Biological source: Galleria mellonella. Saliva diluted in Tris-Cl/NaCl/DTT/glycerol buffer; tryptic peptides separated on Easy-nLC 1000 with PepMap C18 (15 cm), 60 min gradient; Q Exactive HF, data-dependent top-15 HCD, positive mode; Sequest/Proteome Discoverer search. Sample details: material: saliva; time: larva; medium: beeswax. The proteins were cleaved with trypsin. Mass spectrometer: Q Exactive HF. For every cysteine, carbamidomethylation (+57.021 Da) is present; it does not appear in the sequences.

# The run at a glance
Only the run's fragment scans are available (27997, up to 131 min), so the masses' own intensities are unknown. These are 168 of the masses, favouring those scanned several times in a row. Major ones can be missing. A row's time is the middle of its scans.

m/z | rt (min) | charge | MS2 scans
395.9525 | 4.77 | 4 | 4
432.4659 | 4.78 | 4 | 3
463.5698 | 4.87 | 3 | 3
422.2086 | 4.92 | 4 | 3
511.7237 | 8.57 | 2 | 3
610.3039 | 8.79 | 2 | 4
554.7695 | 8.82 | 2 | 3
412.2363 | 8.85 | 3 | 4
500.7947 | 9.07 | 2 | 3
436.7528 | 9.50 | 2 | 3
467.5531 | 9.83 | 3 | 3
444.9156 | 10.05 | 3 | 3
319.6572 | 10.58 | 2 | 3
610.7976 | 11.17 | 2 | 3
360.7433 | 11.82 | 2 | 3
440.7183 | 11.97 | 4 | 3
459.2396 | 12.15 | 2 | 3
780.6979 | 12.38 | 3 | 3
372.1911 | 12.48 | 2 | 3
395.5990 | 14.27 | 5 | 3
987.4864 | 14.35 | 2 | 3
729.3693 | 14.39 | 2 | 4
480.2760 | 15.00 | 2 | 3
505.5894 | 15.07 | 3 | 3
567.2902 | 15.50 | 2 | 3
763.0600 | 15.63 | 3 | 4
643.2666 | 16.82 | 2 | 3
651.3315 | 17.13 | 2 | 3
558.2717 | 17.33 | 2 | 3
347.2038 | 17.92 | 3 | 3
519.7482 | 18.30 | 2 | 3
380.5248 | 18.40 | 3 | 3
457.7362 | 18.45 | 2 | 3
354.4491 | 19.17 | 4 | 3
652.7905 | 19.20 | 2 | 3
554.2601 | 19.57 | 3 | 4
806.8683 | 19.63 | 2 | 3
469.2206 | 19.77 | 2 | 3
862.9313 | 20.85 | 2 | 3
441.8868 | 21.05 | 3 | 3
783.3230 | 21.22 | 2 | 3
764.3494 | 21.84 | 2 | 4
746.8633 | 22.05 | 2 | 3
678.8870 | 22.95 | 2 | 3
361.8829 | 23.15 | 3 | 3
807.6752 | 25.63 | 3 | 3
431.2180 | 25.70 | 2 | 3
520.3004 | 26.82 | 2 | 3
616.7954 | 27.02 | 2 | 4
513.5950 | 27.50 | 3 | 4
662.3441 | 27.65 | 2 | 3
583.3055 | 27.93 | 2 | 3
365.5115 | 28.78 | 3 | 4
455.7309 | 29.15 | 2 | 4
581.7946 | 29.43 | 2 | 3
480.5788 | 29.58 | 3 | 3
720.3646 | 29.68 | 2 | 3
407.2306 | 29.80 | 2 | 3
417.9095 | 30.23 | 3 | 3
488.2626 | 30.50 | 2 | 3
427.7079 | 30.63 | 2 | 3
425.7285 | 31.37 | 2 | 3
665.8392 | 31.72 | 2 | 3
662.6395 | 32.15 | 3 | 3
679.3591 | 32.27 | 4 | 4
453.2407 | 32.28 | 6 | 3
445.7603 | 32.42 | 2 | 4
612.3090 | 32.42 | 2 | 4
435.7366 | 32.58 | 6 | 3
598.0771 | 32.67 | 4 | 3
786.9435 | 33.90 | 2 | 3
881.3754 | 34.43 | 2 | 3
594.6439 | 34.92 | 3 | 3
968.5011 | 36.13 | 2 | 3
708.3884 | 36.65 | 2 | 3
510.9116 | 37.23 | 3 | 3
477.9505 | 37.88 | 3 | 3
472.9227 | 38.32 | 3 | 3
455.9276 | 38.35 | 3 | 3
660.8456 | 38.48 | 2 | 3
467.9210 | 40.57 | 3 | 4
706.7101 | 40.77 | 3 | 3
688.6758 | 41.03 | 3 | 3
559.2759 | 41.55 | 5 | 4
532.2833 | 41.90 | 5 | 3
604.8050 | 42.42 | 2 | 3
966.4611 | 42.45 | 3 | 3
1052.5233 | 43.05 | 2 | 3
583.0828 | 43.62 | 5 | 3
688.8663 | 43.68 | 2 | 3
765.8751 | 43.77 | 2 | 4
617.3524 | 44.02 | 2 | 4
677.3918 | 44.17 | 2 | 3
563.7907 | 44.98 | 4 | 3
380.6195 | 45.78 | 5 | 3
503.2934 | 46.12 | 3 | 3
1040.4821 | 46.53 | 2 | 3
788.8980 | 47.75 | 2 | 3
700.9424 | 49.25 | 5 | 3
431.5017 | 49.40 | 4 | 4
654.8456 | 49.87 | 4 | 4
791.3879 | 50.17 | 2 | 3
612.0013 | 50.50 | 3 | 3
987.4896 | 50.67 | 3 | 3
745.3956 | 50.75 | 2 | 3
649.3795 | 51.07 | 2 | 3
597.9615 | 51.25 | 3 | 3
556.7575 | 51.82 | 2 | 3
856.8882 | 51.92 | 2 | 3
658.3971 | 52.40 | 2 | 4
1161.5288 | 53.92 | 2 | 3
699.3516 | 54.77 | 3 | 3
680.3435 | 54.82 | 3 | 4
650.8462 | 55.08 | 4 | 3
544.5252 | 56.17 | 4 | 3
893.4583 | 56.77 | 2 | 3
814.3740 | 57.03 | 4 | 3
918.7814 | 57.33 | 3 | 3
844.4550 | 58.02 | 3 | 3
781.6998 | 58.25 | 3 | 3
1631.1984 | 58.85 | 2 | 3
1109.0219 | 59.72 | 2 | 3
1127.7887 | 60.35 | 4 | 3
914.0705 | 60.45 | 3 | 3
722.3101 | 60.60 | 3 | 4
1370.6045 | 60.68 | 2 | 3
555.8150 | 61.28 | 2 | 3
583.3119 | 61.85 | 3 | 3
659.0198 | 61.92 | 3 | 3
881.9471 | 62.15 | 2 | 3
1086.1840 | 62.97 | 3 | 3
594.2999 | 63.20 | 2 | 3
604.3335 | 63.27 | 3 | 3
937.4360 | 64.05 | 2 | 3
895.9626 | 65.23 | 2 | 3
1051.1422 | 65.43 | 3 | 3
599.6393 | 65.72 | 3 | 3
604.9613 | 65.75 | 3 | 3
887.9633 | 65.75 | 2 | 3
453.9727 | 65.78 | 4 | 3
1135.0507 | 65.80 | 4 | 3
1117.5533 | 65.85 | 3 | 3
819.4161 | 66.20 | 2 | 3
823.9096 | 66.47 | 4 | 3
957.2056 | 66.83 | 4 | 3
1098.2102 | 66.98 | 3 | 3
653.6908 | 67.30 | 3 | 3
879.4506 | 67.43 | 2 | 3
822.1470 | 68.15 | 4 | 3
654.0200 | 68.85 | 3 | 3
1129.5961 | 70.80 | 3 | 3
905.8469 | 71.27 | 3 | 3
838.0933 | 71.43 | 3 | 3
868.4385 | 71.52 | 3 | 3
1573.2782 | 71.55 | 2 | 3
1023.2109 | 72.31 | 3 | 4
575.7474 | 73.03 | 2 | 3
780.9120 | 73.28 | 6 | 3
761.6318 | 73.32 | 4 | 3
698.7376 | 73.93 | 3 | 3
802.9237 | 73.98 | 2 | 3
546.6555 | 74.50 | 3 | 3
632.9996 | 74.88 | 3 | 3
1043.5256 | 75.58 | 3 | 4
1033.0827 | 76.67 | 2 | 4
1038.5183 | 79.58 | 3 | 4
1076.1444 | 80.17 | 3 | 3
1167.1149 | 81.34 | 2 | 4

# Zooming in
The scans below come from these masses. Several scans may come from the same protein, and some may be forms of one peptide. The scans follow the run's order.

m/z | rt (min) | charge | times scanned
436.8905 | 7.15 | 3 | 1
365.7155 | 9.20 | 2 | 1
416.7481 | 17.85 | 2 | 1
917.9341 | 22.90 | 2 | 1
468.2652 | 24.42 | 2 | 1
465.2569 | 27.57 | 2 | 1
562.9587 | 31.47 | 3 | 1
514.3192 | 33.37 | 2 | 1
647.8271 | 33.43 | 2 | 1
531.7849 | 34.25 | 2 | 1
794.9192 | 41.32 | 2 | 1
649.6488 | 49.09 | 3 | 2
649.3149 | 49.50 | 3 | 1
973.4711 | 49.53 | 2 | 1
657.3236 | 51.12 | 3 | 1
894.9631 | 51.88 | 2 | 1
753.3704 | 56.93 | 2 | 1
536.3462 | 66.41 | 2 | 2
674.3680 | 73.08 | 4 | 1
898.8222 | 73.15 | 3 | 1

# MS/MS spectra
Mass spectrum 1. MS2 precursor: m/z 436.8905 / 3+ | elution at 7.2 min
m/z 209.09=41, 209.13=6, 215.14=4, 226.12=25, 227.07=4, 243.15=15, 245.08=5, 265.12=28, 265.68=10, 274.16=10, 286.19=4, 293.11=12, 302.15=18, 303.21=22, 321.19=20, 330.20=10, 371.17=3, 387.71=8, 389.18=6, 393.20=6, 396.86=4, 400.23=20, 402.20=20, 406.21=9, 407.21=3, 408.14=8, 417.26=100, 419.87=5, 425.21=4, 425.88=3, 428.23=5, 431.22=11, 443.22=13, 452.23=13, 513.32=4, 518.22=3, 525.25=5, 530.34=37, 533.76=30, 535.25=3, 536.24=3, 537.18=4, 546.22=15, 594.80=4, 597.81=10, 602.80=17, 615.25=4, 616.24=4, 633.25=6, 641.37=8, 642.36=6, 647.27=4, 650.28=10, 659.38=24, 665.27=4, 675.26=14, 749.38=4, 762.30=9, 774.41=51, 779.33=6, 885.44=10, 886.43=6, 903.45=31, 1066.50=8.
Fragment annotation:
303.21 y2
417.26 y3
209.13 y3^2
530.34 y4
265.68 y4^2
659.38 y5
330.20 y5^2
774.41 y6
387.71 y6^2
903.45 y7
452.23 y7^2
533.76 y8^2
597.81 y9^2
243.15 b2
406.21 b3
535.25 b4
650.28 b5
779.33 b6
286.19 y2-17
400.23 y3-17
513.32 y4-17
641.37 y5-18
642.36 y5-17
321.19 y5-18^2
885.44 y7-18
886.43 y7-17
443.22 y7-18^2
525.25 y8-17^2
226.12 b2-17
389.18 b3-17
518.22 b4-17
633.25 b5-17
762.30 b6-17
431.22 parent-17^3
227.07 int ED-18
245.08 int ED
265.12 int YE-28
293.11 int YE
408.14 int YED
537.18 int YEDE
First choice: NKYEDEINKR (99%)
Source protein: Keratin, type II cytoskeletal 1 (KRT1, P04264, Homo sapiens) (or a close relative), a common contaminant

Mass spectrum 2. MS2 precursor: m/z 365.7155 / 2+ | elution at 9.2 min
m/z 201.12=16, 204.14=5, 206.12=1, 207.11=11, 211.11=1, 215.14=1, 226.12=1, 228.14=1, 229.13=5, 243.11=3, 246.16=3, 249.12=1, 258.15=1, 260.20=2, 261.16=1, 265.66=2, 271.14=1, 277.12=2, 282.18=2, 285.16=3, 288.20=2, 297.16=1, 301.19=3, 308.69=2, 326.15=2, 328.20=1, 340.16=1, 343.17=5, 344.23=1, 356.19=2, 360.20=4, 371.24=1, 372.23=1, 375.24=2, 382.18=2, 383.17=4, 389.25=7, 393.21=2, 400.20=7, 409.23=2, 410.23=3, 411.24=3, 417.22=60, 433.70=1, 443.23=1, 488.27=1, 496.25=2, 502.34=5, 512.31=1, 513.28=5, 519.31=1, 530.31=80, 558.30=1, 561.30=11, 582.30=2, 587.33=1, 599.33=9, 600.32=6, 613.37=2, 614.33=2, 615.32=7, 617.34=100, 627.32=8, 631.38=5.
Fragment annotation: none made
First choice: no confident match

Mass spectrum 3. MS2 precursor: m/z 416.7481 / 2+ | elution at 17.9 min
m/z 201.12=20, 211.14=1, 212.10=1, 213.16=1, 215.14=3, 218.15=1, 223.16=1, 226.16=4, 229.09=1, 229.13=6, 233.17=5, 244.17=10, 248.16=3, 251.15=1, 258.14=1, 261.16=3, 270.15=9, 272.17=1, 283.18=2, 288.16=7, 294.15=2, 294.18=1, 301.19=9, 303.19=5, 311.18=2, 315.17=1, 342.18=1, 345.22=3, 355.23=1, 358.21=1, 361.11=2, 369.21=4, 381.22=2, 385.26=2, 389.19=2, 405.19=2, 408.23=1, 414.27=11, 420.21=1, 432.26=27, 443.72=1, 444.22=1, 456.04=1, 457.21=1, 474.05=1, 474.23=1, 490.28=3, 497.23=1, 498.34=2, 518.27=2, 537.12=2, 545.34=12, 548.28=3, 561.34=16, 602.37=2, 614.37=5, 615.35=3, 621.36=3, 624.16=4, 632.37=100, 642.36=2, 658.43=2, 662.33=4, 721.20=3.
Fragment annotation:
345.22 y3
432.26 y4
545.34 y5
632.37 y6
201.12 b2
288.16 b3
229.13 y2-17
614.37 y6-18
270.15 b3-18
258.14 int SVA
First choice: SISISVAR (70%); else none of these (30%)
Source protein: Keratin, type II cytoskeletal 1 (KRT1, P04264, Homo sapiens) (or a close relative), a common contaminant, if the peptide is right

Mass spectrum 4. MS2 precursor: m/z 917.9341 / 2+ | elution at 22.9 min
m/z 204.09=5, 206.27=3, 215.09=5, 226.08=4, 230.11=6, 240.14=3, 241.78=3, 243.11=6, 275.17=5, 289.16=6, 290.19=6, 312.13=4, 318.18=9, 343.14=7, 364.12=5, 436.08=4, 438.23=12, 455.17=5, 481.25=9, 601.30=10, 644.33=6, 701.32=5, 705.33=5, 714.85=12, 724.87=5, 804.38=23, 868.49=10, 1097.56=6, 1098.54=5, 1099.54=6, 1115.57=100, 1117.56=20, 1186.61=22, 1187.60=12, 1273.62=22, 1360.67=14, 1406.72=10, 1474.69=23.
Fragment annotation:
289.16 y2
804.38 y6
1115.57 y9
1186.61 y10
1273.62 y11
1360.67 y12
1474.69 y13
1097.56 y9-18
1098.54 y9-17
215.09 b2-18
343.14 b3-18
230.11 int TQ
243.11 int QN
1099.54 y9-17 iso1
First choice: MTQNSSAPTICNQLNR (90%)
Source protein: Lambda-crystallin (LOC113511731, A0A6J1WJ94)

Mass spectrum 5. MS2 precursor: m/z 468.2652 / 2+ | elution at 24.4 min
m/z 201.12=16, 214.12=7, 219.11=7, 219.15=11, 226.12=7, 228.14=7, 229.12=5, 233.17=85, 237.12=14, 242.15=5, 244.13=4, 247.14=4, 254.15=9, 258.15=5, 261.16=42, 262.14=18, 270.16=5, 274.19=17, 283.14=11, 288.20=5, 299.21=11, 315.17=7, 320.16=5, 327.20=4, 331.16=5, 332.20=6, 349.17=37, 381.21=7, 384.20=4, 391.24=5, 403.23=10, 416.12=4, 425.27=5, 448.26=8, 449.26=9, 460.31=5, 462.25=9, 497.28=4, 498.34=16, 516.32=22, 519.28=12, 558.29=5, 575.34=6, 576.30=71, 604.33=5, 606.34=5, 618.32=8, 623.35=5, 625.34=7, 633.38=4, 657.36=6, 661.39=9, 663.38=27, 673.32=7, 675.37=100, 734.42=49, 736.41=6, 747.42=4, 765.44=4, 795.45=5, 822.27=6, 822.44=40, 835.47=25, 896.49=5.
Fragment annotation:
262.14 y2
349.17 y3
462.25 y4
519.28 y5
576.30 y6
675.37 y7
822.44 y8
261.16 b2
244.13 y2-18
331.16 y3-18
558.29 y6-18
657.36 y7-18
233.17 a2
201.12 int LS
214.12 int VGG
219.15 int FV-28
228.14 int GGL
247.14 int FV
258.15 int GLS
315.17 int GGLS
327.20 int VGGL
First choice: IFVGGLSDK (99%)
Source protein: RNA-binding protein lark isoform X1 (LOC113516103, A0A6J1WV13)

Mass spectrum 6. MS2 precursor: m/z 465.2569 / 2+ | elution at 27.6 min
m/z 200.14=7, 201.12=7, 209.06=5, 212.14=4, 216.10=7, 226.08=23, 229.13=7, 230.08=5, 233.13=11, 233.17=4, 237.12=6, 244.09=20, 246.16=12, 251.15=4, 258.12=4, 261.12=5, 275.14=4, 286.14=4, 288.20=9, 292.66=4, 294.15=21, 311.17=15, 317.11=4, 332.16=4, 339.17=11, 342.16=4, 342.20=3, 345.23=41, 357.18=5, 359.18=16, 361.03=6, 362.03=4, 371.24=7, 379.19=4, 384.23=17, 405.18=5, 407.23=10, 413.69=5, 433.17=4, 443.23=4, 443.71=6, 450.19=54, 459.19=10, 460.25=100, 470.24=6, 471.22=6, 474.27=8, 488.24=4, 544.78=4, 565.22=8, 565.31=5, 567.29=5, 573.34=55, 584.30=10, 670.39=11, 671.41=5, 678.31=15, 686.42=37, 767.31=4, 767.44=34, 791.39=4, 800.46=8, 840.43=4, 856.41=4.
Fragment annotation:
246.16 y2
345.23 y3
460.25 y4
573.34 y5
686.42 y6
244.09 b2
357.18 b3
229.13 y2-17
443.23 y4-17
226.08 b2-18
339.17 b3-18
216.10 a2
286.14 int DVA
342.20 int LLD
First choice: ENLLDVAR (99%)
Source protein: T-complex protein 1 subunit zeta (LOC113515052, A0A6J1WSA6)

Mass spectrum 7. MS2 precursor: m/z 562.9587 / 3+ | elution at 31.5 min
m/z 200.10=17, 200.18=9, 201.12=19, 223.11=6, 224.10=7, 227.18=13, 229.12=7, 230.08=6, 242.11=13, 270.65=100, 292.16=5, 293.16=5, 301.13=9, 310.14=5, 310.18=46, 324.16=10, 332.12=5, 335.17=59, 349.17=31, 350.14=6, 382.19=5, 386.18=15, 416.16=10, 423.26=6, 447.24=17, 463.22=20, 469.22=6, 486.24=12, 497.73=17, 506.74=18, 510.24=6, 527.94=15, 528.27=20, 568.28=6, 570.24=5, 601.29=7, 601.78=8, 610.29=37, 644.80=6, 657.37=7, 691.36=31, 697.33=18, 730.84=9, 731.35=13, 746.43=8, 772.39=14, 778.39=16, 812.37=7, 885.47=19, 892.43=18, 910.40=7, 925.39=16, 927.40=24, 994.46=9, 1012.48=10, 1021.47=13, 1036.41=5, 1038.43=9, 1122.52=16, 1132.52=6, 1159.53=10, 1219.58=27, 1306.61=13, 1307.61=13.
Fragment annotation:
310.18 y2
447.24 y3
691.36 y5
778.39 y6
892.43 y7
1021.47 y8
1122.52 y9
1219.58 y10
610.29 y10^2
1306.61 y11
730.84 y13^2
227.18 b2
292.16 y2-18
601.29 y10-18^2
601.78 y10-17^2
644.80 y11-18^2
224.10 int GPS-18
242.11 int GPS
382.19 int PFH
469.22 int SPFH
731.35 y13^2 iso1
1307.61 y11 iso1
First choice: LIGPSPTENSPFHYK (99%)
Source protein: Collagen alpha-1(XI) chain-like isoform X1 (LOC113517670, A0ABM3MSZ2)

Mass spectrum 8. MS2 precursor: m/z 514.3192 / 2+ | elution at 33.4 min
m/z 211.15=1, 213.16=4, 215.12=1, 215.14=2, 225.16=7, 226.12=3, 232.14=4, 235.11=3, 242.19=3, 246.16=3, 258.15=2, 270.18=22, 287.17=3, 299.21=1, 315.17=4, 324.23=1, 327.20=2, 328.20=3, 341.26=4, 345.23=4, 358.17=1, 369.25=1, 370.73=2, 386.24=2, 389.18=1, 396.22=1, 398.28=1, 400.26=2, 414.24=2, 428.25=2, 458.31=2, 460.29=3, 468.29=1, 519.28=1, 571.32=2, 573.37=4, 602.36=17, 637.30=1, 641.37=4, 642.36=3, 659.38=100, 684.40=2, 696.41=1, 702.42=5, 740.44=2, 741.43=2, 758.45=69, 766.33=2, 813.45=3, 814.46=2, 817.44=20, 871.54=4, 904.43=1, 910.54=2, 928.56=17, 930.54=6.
Fragment annotation:
232.14 y2
345.23 y3
458.31 y4
602.36 y6
659.38 y7
758.45 y8
871.54 y9
928.56 y10
270.18 b3
369.25 b4
215.12 y2-17
328.20 y3-17
641.37 y7-18
642.36 y7-17
740.44 y8-18
370.73 y8-18^2
910.54 y10-18
242.19 a3
341.26 a4
213.16 int IV
258.15 int SGL
315.17 int GSGL
327.20 int GIVG
First choice: VGIVGSGLIGR (99%)
Source protein: Lambda-crystallin (LOC113511731, A0A6J1WJ94)

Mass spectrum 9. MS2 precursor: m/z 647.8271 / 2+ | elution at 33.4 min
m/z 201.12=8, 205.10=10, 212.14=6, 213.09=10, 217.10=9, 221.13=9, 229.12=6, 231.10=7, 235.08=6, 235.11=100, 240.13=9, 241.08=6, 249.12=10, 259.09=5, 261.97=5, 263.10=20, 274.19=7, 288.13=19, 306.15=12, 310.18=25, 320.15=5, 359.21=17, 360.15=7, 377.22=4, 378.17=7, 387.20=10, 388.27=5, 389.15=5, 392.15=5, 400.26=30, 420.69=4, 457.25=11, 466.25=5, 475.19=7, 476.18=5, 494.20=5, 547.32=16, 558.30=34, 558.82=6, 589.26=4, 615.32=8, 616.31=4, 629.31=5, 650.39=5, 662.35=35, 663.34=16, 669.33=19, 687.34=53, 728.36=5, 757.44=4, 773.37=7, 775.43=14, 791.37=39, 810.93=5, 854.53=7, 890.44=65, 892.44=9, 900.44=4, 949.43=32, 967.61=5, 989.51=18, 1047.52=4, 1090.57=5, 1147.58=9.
Fragment annotation:
274.19 y2
791.37 y6
890.44 y7
989.51 y8
1090.57 y9
1147.58 y10
205.10 b2
306.15 b3
773.37 y6-18
288.13 b3-18
387.20 b4-18
615.32 b6-18
389.15 int VEC
First choice: FGTVVECDIVR (99%)
Source protein: RNA-binding protein lark isoform X1 (LOC113516103, A0A6J1WV13)

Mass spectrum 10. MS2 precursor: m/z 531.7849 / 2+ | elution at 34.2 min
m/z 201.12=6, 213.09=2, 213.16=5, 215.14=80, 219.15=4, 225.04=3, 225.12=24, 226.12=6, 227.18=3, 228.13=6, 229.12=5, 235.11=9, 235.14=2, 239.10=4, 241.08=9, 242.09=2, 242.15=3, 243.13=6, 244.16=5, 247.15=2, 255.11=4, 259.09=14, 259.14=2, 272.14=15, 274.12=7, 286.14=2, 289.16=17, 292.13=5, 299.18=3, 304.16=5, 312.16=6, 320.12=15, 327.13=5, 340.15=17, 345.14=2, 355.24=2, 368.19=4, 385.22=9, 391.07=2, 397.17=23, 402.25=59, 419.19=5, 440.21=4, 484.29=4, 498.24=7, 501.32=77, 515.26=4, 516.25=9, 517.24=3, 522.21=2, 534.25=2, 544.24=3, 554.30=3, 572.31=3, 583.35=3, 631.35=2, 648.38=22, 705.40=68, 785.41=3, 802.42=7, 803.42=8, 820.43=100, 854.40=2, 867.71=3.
Fragment annotation:
289.16 y2
402.25 y3
501.32 y4
648.38 y5
705.40 y6
820.43 y7
243.13 b2
272.14 y2-17
385.22 y3-17
484.29 y4-17
631.35 y5-17
802.42 y7-18
225.12 b2-18
340.15 b3-18
397.17 b4-18
544.24 b5-18
215.14 a2
201.12 int ID-28
213.16 int VL
219.15 int FV-28
228.13 int LN
229.12 int ID
247.15 int FV
286.14 int IDG
304.16 int GFV
320.12 int DGF
419.19 int DGFV
First choice: EIDGFVLNR (99%)
Source protein: Lambda-crystallin (LOC113511731, A0A6J1WJ94)

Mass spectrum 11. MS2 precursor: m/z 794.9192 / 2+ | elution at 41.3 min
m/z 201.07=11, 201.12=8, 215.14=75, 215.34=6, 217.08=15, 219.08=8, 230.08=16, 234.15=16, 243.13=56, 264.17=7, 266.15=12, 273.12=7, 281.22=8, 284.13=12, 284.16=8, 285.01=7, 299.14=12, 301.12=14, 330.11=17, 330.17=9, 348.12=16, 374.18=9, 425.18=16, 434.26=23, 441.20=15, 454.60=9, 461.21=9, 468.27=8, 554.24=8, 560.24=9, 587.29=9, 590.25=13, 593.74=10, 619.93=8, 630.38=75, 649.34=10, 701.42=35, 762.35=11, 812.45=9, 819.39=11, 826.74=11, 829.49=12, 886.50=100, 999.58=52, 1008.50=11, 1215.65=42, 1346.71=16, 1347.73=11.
Fragment annotation:
234.15 y2
434.26 y4
630.38 y6
701.42 y7
829.49 y8
886.50 y9
999.58 y10
1215.65 y12
1346.71 y13
243.13 b2
374.18 b3
461.21 b4
590.25 b5
812.45 y8-17
215.14 a2
201.07 int MS-18
201.12 int SL
217.08 int SE
219.08 int MS
266.15 int PVS-18
284.16 int PVS
330.11 int MSE-18
330.17 int SEI
348.12 int MSE
First choice: EIMSEIGQAPVSLSK (99%)
Source protein: Lambda-crystallin (LOC113511731, A0A6J1WJ94)

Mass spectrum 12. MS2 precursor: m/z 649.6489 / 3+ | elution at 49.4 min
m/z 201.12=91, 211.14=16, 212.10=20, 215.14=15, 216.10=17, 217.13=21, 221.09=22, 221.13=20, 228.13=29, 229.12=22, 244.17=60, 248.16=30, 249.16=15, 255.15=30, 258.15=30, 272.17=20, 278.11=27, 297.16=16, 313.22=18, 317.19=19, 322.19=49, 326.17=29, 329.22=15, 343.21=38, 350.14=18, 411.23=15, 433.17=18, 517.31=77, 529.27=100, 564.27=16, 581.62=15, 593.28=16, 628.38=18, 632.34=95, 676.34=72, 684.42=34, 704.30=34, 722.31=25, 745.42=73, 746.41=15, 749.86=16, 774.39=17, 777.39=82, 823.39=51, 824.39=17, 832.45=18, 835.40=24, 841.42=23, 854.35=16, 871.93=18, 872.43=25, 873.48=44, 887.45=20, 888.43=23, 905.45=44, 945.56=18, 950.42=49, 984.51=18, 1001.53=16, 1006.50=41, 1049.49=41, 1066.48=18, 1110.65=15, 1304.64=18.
Fragment annotation:
272.17 y2
343.21 y3
529.27 y5
676.34 y6
777.39 y7
905.45 y8
1006.50 y9
221.09 b2
350.14 b3
564.27 b5
255.15 y2-17
887.45 y8-18
888.43 y8-17
433.17 b4-18
First choice: YGETIYNVTQTFGEAPR with an M+1 precursor (90%); else YGETIYN(+0.98)VTQTFGEAPR (10%)
A deamidated peptide is hard to tell from a heavier isotope of the unmodified one.
Source protein: Lambda-crystallin (LOC113511731, A0A6J1WJ94)

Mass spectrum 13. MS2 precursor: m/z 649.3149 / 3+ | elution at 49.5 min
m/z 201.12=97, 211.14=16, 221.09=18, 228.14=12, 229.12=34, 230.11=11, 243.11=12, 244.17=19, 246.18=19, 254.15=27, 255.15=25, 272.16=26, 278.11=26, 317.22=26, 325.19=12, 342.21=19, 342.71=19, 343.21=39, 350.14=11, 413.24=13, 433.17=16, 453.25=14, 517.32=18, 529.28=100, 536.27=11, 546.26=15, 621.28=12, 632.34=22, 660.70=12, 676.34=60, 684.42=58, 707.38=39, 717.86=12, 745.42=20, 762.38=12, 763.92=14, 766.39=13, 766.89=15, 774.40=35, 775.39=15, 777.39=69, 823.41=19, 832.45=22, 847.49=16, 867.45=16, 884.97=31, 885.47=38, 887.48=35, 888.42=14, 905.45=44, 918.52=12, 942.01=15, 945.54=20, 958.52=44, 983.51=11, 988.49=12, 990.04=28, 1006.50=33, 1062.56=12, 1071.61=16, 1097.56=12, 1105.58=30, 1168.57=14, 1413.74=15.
Fragment annotation:
343.21 y3
529.28 y5
676.34 y6
777.39 y7
905.45 y8
1006.50 y9
221.09 b2
350.14 b3
255.15 y2-17
888.42 y8-17
988.49 y9-18
433.17 b4-18
546.26 b5-18
First choice: YGETIYNVTQTFGEAPR (99%)
Source protein: Lambda-crystallin (LOC113511731, A0A6J1WJ94)

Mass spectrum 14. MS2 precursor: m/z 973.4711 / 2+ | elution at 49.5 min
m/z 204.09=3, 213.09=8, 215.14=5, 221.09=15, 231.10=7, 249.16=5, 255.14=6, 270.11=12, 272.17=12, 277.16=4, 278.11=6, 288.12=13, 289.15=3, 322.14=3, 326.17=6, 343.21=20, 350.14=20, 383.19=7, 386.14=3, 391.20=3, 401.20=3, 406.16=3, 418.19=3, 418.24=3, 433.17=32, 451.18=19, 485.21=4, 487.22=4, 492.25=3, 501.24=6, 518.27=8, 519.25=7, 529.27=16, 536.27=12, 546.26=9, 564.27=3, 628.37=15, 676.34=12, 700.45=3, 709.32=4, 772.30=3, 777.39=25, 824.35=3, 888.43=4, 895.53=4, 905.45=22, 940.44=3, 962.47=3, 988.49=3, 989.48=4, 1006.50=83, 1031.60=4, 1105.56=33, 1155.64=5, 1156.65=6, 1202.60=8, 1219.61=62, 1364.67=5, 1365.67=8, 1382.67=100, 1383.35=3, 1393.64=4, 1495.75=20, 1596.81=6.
Same neutral mass as scan 13, at another charge and at about the same time. The peaks in common include that scan's b2, b3, y3, y5, y6, y7, y8 and y9.
Fragment annotation:
272.17 y2
343.21 y3
529.27 y5
676.34 y6
777.39 y7
905.45 y8
1006.50 y9
1105.56 y10
1219.61 y11
1382.67 y12
1495.75 y13
1596.81 y14
221.09 b2
350.14 b3
451.18 b4
564.27 b5
940.44 b8
255.14 y2-17
888.43 y8-17
988.49 y9-18
1364.67 y12-18
433.17 b4-18
546.26 b5-18
709.32 b6-18
824.35 b7-17
322.14 a3
536.27 a5
213.09 int ET-18
215.14 int TI
231.10 int ET
249.16 int IY-28
270.11 int GET-18
277.16 int IY
278.11 int YN
288.12 int GET
391.20 int IYN
401.20 int GETI
492.25 int TIYN
1365.67 y12-18 iso1
First choice: YGETIYNVTQTFGEAPR (99%)
Source protein: Lambda-crystallin (LOC113511731, A0A6J1WJ94)

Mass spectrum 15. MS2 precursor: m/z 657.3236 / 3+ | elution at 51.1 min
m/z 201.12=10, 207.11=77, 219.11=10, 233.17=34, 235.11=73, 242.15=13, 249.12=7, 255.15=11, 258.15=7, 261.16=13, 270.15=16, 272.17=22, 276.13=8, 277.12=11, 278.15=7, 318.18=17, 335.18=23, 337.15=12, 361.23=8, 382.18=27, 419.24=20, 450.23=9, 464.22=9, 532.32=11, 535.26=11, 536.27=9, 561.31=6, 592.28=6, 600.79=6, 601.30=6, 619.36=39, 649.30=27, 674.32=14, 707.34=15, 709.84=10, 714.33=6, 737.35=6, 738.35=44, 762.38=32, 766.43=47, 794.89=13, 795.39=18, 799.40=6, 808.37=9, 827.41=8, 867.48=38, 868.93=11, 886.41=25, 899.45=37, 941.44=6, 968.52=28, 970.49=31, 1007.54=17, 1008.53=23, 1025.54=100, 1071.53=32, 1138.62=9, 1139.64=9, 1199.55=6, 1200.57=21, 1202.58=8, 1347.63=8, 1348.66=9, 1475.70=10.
Fragment annotation:
278.15 y2
335.18 y3
464.22 y4
535.26 y5
649.30 y6
762.38 y7
450.23 y8^2
970.49 y9
536.27 y10^2
1200.57 y11
600.79 y11^2
1347.63 y12
674.32 y12^2
709.84 y13^2
1475.70 y14
738.35 y14^2
794.89 y15^2
235.11 b2
382.18 b3
899.45 b8
1071.53 b10
592.28 y11-17^2
207.11 a2
219.11 int AF
233.17 int FL-28
242.15 int LGA
249.12 int FE-28
261.16 int FL
276.13 int GAF
277.12 int FE
318.18 int FLG
601.30 y11^2 iso1
795.39 y15^2 iso1
First choice: YAFLGAFETAHLNAEGMK (99%)
Source protein: Lambda-crystallin (LOC113511731, A0A6J1WJ94)
Probably mixed in: SSIGTTFSLFPR (2+, m/z 656.85): y2 272.17, y3 419.24, y4 532.32, y5 619.36, y6 766.43, y7 867.48, y8 968.52, y9 1025.54, y10 1138.62

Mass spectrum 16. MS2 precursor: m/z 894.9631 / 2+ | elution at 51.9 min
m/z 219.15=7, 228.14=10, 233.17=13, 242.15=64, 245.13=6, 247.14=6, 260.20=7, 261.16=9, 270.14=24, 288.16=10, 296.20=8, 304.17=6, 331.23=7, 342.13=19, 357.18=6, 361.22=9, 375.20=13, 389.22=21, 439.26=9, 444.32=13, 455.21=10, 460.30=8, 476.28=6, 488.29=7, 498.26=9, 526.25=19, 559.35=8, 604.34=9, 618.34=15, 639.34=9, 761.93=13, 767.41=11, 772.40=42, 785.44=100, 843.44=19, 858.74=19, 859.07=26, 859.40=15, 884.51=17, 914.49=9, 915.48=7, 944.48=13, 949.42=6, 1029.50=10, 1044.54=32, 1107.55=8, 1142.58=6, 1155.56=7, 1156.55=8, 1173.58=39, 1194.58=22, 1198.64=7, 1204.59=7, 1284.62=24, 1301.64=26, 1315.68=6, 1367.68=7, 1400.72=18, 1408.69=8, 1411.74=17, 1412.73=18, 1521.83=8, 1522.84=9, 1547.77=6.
Fragment annotation:
260.20 y2
331.23 y3
444.32 y4
559.35 y5
785.44 y7
884.51 y8
1044.54 y9
1173.58 y10
1301.64 y11
1400.72 y12
1547.77 y13
242.15 b3
389.22 b4
488.29 b5
1155.56 y10-18
1156.55 y10-17
1284.62 y11-17
361.22 a4
219.15 int FV-28
228.14 int VQ
233.17 int IF-28
247.14 int FV
261.16 int IF
342.13 int PED
357.18 int VQE
375.20 int FVQ
455.21 int PEDL
526.25 int PEDLA
639.34 int PEDLAL
First choice: GAIFVQECVPEDLALK (99%)
Source protein: Lambda-crystallin (LOC113511731, A0A6J1WJ94)

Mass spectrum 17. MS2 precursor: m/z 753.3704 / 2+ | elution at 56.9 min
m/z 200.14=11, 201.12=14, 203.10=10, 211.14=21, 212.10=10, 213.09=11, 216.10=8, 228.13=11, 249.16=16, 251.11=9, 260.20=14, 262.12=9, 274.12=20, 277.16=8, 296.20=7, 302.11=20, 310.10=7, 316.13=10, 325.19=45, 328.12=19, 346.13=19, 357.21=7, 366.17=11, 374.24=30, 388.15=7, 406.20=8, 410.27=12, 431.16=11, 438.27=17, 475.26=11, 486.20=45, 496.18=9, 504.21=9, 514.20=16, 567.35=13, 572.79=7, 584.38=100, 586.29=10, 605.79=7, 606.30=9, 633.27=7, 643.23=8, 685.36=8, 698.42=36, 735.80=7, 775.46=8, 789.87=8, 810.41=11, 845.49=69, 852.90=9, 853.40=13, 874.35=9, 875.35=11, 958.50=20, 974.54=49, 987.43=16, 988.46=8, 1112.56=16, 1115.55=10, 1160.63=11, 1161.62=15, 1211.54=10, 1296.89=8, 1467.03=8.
Fragment annotation:
260.20 y2
374.24 y3
584.38 y5
698.42 y6
845.49 y7
974.54 y8
1160.63 y9
346.13 b3
357.21 y3-17
567.35 y5-17
213.09 b2-18
328.12 b3-18
514.20 b4-18
643.23 b5-18
203.10 a2
200.14 int LN-28
211.14 int PL
212.10 int NP
228.13 int LN
262.12 int FN
274.12 int DW-28
302.11 int DW
316.13 int WE
325.19 int NPL
431.16 int DWE
438.27 int PLNI
First choice: ETDWEFNPLNIK (99%)
Source protein: H(+)-transporting two-sector ATPase (LOC113513070, A0A6J1WG12)

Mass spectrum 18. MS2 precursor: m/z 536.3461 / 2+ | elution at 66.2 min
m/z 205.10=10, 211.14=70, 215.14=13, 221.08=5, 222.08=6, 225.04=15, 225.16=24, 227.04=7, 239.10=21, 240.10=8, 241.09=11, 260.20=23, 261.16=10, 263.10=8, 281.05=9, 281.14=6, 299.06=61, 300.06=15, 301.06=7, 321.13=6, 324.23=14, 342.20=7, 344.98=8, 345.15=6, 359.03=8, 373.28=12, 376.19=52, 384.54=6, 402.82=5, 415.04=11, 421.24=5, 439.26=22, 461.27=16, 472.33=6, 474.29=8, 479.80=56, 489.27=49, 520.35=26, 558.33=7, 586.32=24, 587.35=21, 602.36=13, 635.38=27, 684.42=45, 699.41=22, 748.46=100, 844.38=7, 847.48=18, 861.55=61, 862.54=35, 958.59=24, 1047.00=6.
Fragment annotation:
260.20 y2
373.28 y3
520.35 y4
635.38 y5
748.46 y6
861.55 y7
958.59 y8
479.80 y8^2
211.14 b2
324.23 b3
699.41 b6
261.16 int FL
263.10 int DF
342.20 int IID
376.19 int IDF
439.26 int PIID
489.27 int IIDF
586.32 int PIIDF
First choice: LPIIDFLIK (99%)
Source protein: Collagen alpha-1(XI) chain-like isoform X1 (LOC113517670, A0ABM3MSZ2)

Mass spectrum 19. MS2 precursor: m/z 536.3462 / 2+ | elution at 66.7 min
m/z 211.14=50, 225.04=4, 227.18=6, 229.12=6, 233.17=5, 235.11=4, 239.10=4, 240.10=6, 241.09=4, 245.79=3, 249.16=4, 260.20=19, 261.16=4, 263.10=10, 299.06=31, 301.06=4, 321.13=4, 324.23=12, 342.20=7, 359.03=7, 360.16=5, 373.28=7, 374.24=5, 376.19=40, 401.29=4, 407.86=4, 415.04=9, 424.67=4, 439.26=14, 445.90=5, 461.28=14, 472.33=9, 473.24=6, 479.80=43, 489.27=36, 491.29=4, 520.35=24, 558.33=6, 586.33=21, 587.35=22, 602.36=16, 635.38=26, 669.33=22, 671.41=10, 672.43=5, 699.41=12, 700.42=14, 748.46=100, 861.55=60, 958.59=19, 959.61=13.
The same precursor as scan 18. Recurring here: scan 18's y2, y3, y4, y5, y6, y7, y8 and y8^2.
Fragment annotation:
260.20 y2
373.28 y3
520.35 y4
635.38 y5
748.46 y6
861.55 y7
958.59 y8
479.80 y8^2
211.14 b2
324.23 b3
699.41 b6
671.41 a6
227.18 int II
229.12 int ID
233.17 int FL-28
235.11 int DF-28
261.16 int FL
263.10 int DF
342.20 int IID
374.24 int FLI
376.19 int IDF
439.26 int PIID
489.27 int IIDF
586.33 int PIIDF
First choice: LPIIDFLIK (99%)
Source protein: Collagen alpha-1(XI) chain-like isoform X1 (LOC113517670, A0ABM3MSZ2)

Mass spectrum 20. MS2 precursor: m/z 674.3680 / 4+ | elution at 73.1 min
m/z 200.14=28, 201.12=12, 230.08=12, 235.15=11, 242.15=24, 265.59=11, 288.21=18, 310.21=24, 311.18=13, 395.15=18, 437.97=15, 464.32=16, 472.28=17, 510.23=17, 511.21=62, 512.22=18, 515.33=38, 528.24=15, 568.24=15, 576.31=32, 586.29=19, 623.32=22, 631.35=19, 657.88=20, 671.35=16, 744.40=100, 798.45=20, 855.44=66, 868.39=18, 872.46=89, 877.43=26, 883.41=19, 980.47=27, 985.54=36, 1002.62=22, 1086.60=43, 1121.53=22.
Fragment annotation:
288.21 y2
515.33 y4
744.40 y6
872.46 y7
985.54 y8
1086.60 y9
528.24 b5
510.23 b5-18
511.21 b5-17
623.32 b6-18
980.47 b9-18
200.14 a2
230.08 int DN
242.15 int QL
First choice: QVDNALEDIKQQLLTLQNDNLLR (90%)
Source protein: Lambda-crystallin (LOC113511731, A0A6J1WJ94)

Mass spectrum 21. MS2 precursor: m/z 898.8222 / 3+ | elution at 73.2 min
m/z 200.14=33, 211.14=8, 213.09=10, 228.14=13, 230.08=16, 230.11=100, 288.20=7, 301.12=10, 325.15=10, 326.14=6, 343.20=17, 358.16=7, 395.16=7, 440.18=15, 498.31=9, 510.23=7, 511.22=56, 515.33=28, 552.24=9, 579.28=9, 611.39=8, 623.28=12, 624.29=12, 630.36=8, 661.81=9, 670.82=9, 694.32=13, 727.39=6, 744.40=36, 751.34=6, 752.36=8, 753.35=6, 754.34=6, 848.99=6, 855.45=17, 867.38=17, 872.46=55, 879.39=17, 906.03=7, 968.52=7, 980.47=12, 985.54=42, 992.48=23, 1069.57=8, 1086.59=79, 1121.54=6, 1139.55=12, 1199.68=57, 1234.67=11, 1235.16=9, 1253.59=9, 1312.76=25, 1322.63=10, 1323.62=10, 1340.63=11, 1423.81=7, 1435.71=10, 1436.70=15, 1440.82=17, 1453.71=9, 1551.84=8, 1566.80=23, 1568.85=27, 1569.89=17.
Same neutral mass as scan 20, in a different charge state and at about the same time. Shared peaks include scan 20's y2, y4, y6, y7, y8 and y9.
Fragment annotation:
288.20 y2
515.33 y4
630.36 y5
744.40 y6
872.46 y7
985.54 y8
1086.59 y9
1199.68 y10
1312.76 y11
1440.82 y12
848.99 y14^2
228.14 b2
498.31 y4-17
968.52 y8-17
1069.57 y9-17
1423.81 y12-17
1551.84 y13-17
325.15 b3-18
326.14 b3-17
440.18 b4-17
510.23 b5-18
511.22 b5-17
624.29 b6-17
752.36 b7-18
753.35 b7-17
867.38 b8-18
980.47 b9-18
200.14 a2
230.08 int DN
301.12 int DNA
343.20 int TLQ
358.16 int LED
First choice: QVDNALEDIKQQLLTLQNDNLLR (99%)
Source protein: Lambda-crystallin (LOC113511731, A0A6J1WJ94)

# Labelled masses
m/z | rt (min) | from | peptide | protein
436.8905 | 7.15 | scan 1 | NKYEDEINKR | KRT1 of Homo sapiens (or a close relative), a contaminant
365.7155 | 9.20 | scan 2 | no label | -
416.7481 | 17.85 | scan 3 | SISISVAR (uncertain) | KRT1 of Homo sapiens (or a close relative), a contaminant, if the peptide is right
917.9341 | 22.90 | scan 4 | MTQNSSAPTICNQLNR | Lambda-crystallin (A0A6J1WJ94)
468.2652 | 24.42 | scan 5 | IFVGGLSDK | RNA-binding protein lark isoform X1 (A0A6J1WV13)
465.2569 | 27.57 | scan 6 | ENLLDVAR | T-complex protein 1 subunit zeta (A0A6J1WSA6)
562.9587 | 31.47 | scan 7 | LIGPSPTENSPFHYK | Collagen alpha-1(XI) chain-like isoform X1 (A0ABM3MSZ2)
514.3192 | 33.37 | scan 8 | VGIVGSGLIGR | Lambda-crystallin (A0A6J1WJ94)
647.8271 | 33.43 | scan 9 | FGTVVECDIVR | RNA-binding protein lark isoform X1 (A0A6J1WV13)
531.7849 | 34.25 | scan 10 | EIDGFVLNR | Lambda-crystallin (A0A6J1WJ94)
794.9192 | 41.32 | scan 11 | EIMSEIGQAPVSLSK | Lambda-crystallin (A0A6J1WJ94)
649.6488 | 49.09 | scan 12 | YGETIYNVTQTFGEAPR with an M+1 precursor | Lambda-crystallin (A0A6J1WJ94)
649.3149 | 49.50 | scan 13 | YGETIYNVTQTFGEAPR | Lambda-crystallin (A0A6J1WJ94)
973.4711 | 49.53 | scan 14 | YGETIYNVTQTFGEAPR | Lambda-crystallin (A0A6J1WJ94)
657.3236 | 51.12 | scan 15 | YAFLGAFETAHLNAEGMK | Lambda-crystallin (A0A6J1WJ94)
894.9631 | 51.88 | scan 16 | GAIFVQECVPEDLALK | Lambda-crystallin (A0A6J1WJ94)
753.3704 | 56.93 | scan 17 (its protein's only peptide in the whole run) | ETDWEFNPLNIK | H(+)-transporting two-sector ATPase (A0A6J1WG12) (rests on one peptide)
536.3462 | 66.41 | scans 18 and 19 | LPIIDFLIK | Collagen alpha-1(XI) chain-like isoform X1 (A0ABM3MSZ2)
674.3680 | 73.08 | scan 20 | QVDNALEDIKQQLLTLQNDNLLR | Lambda-crystallin (A0A6J1WJ94)
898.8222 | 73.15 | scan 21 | QVDNALEDIKQQLLTLQNDNLLR | Lambda-crystallin (A0A6J1WJ94)

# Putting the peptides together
- Scans 4, 8, 10, 11, 12, 13, 14, 15, 16, 20 and 21: 8 peptides of Lambda-crystallin (LOC113511731, A0A6J1WJ94). These scans cover residues 10-20, 42-64, 88-103, 175-198, 233-250 and 256-288 of its 322 residues.
- Scans 5 and 9: 2 peptides of RNA-binding protein lark isoform X1 (LOC113516103, A0A6J1WV13). These scans cover residues 9-17 and 109-119 of its 342 residues.
- Scans 7, 18 and 19: 2 peptides of Collagen alpha-1(XI) chain-like isoform X1 (LOC113517670, A0ABM3MSZ2). These scans cover residues 345-359 and 388-396 of its 415 residues.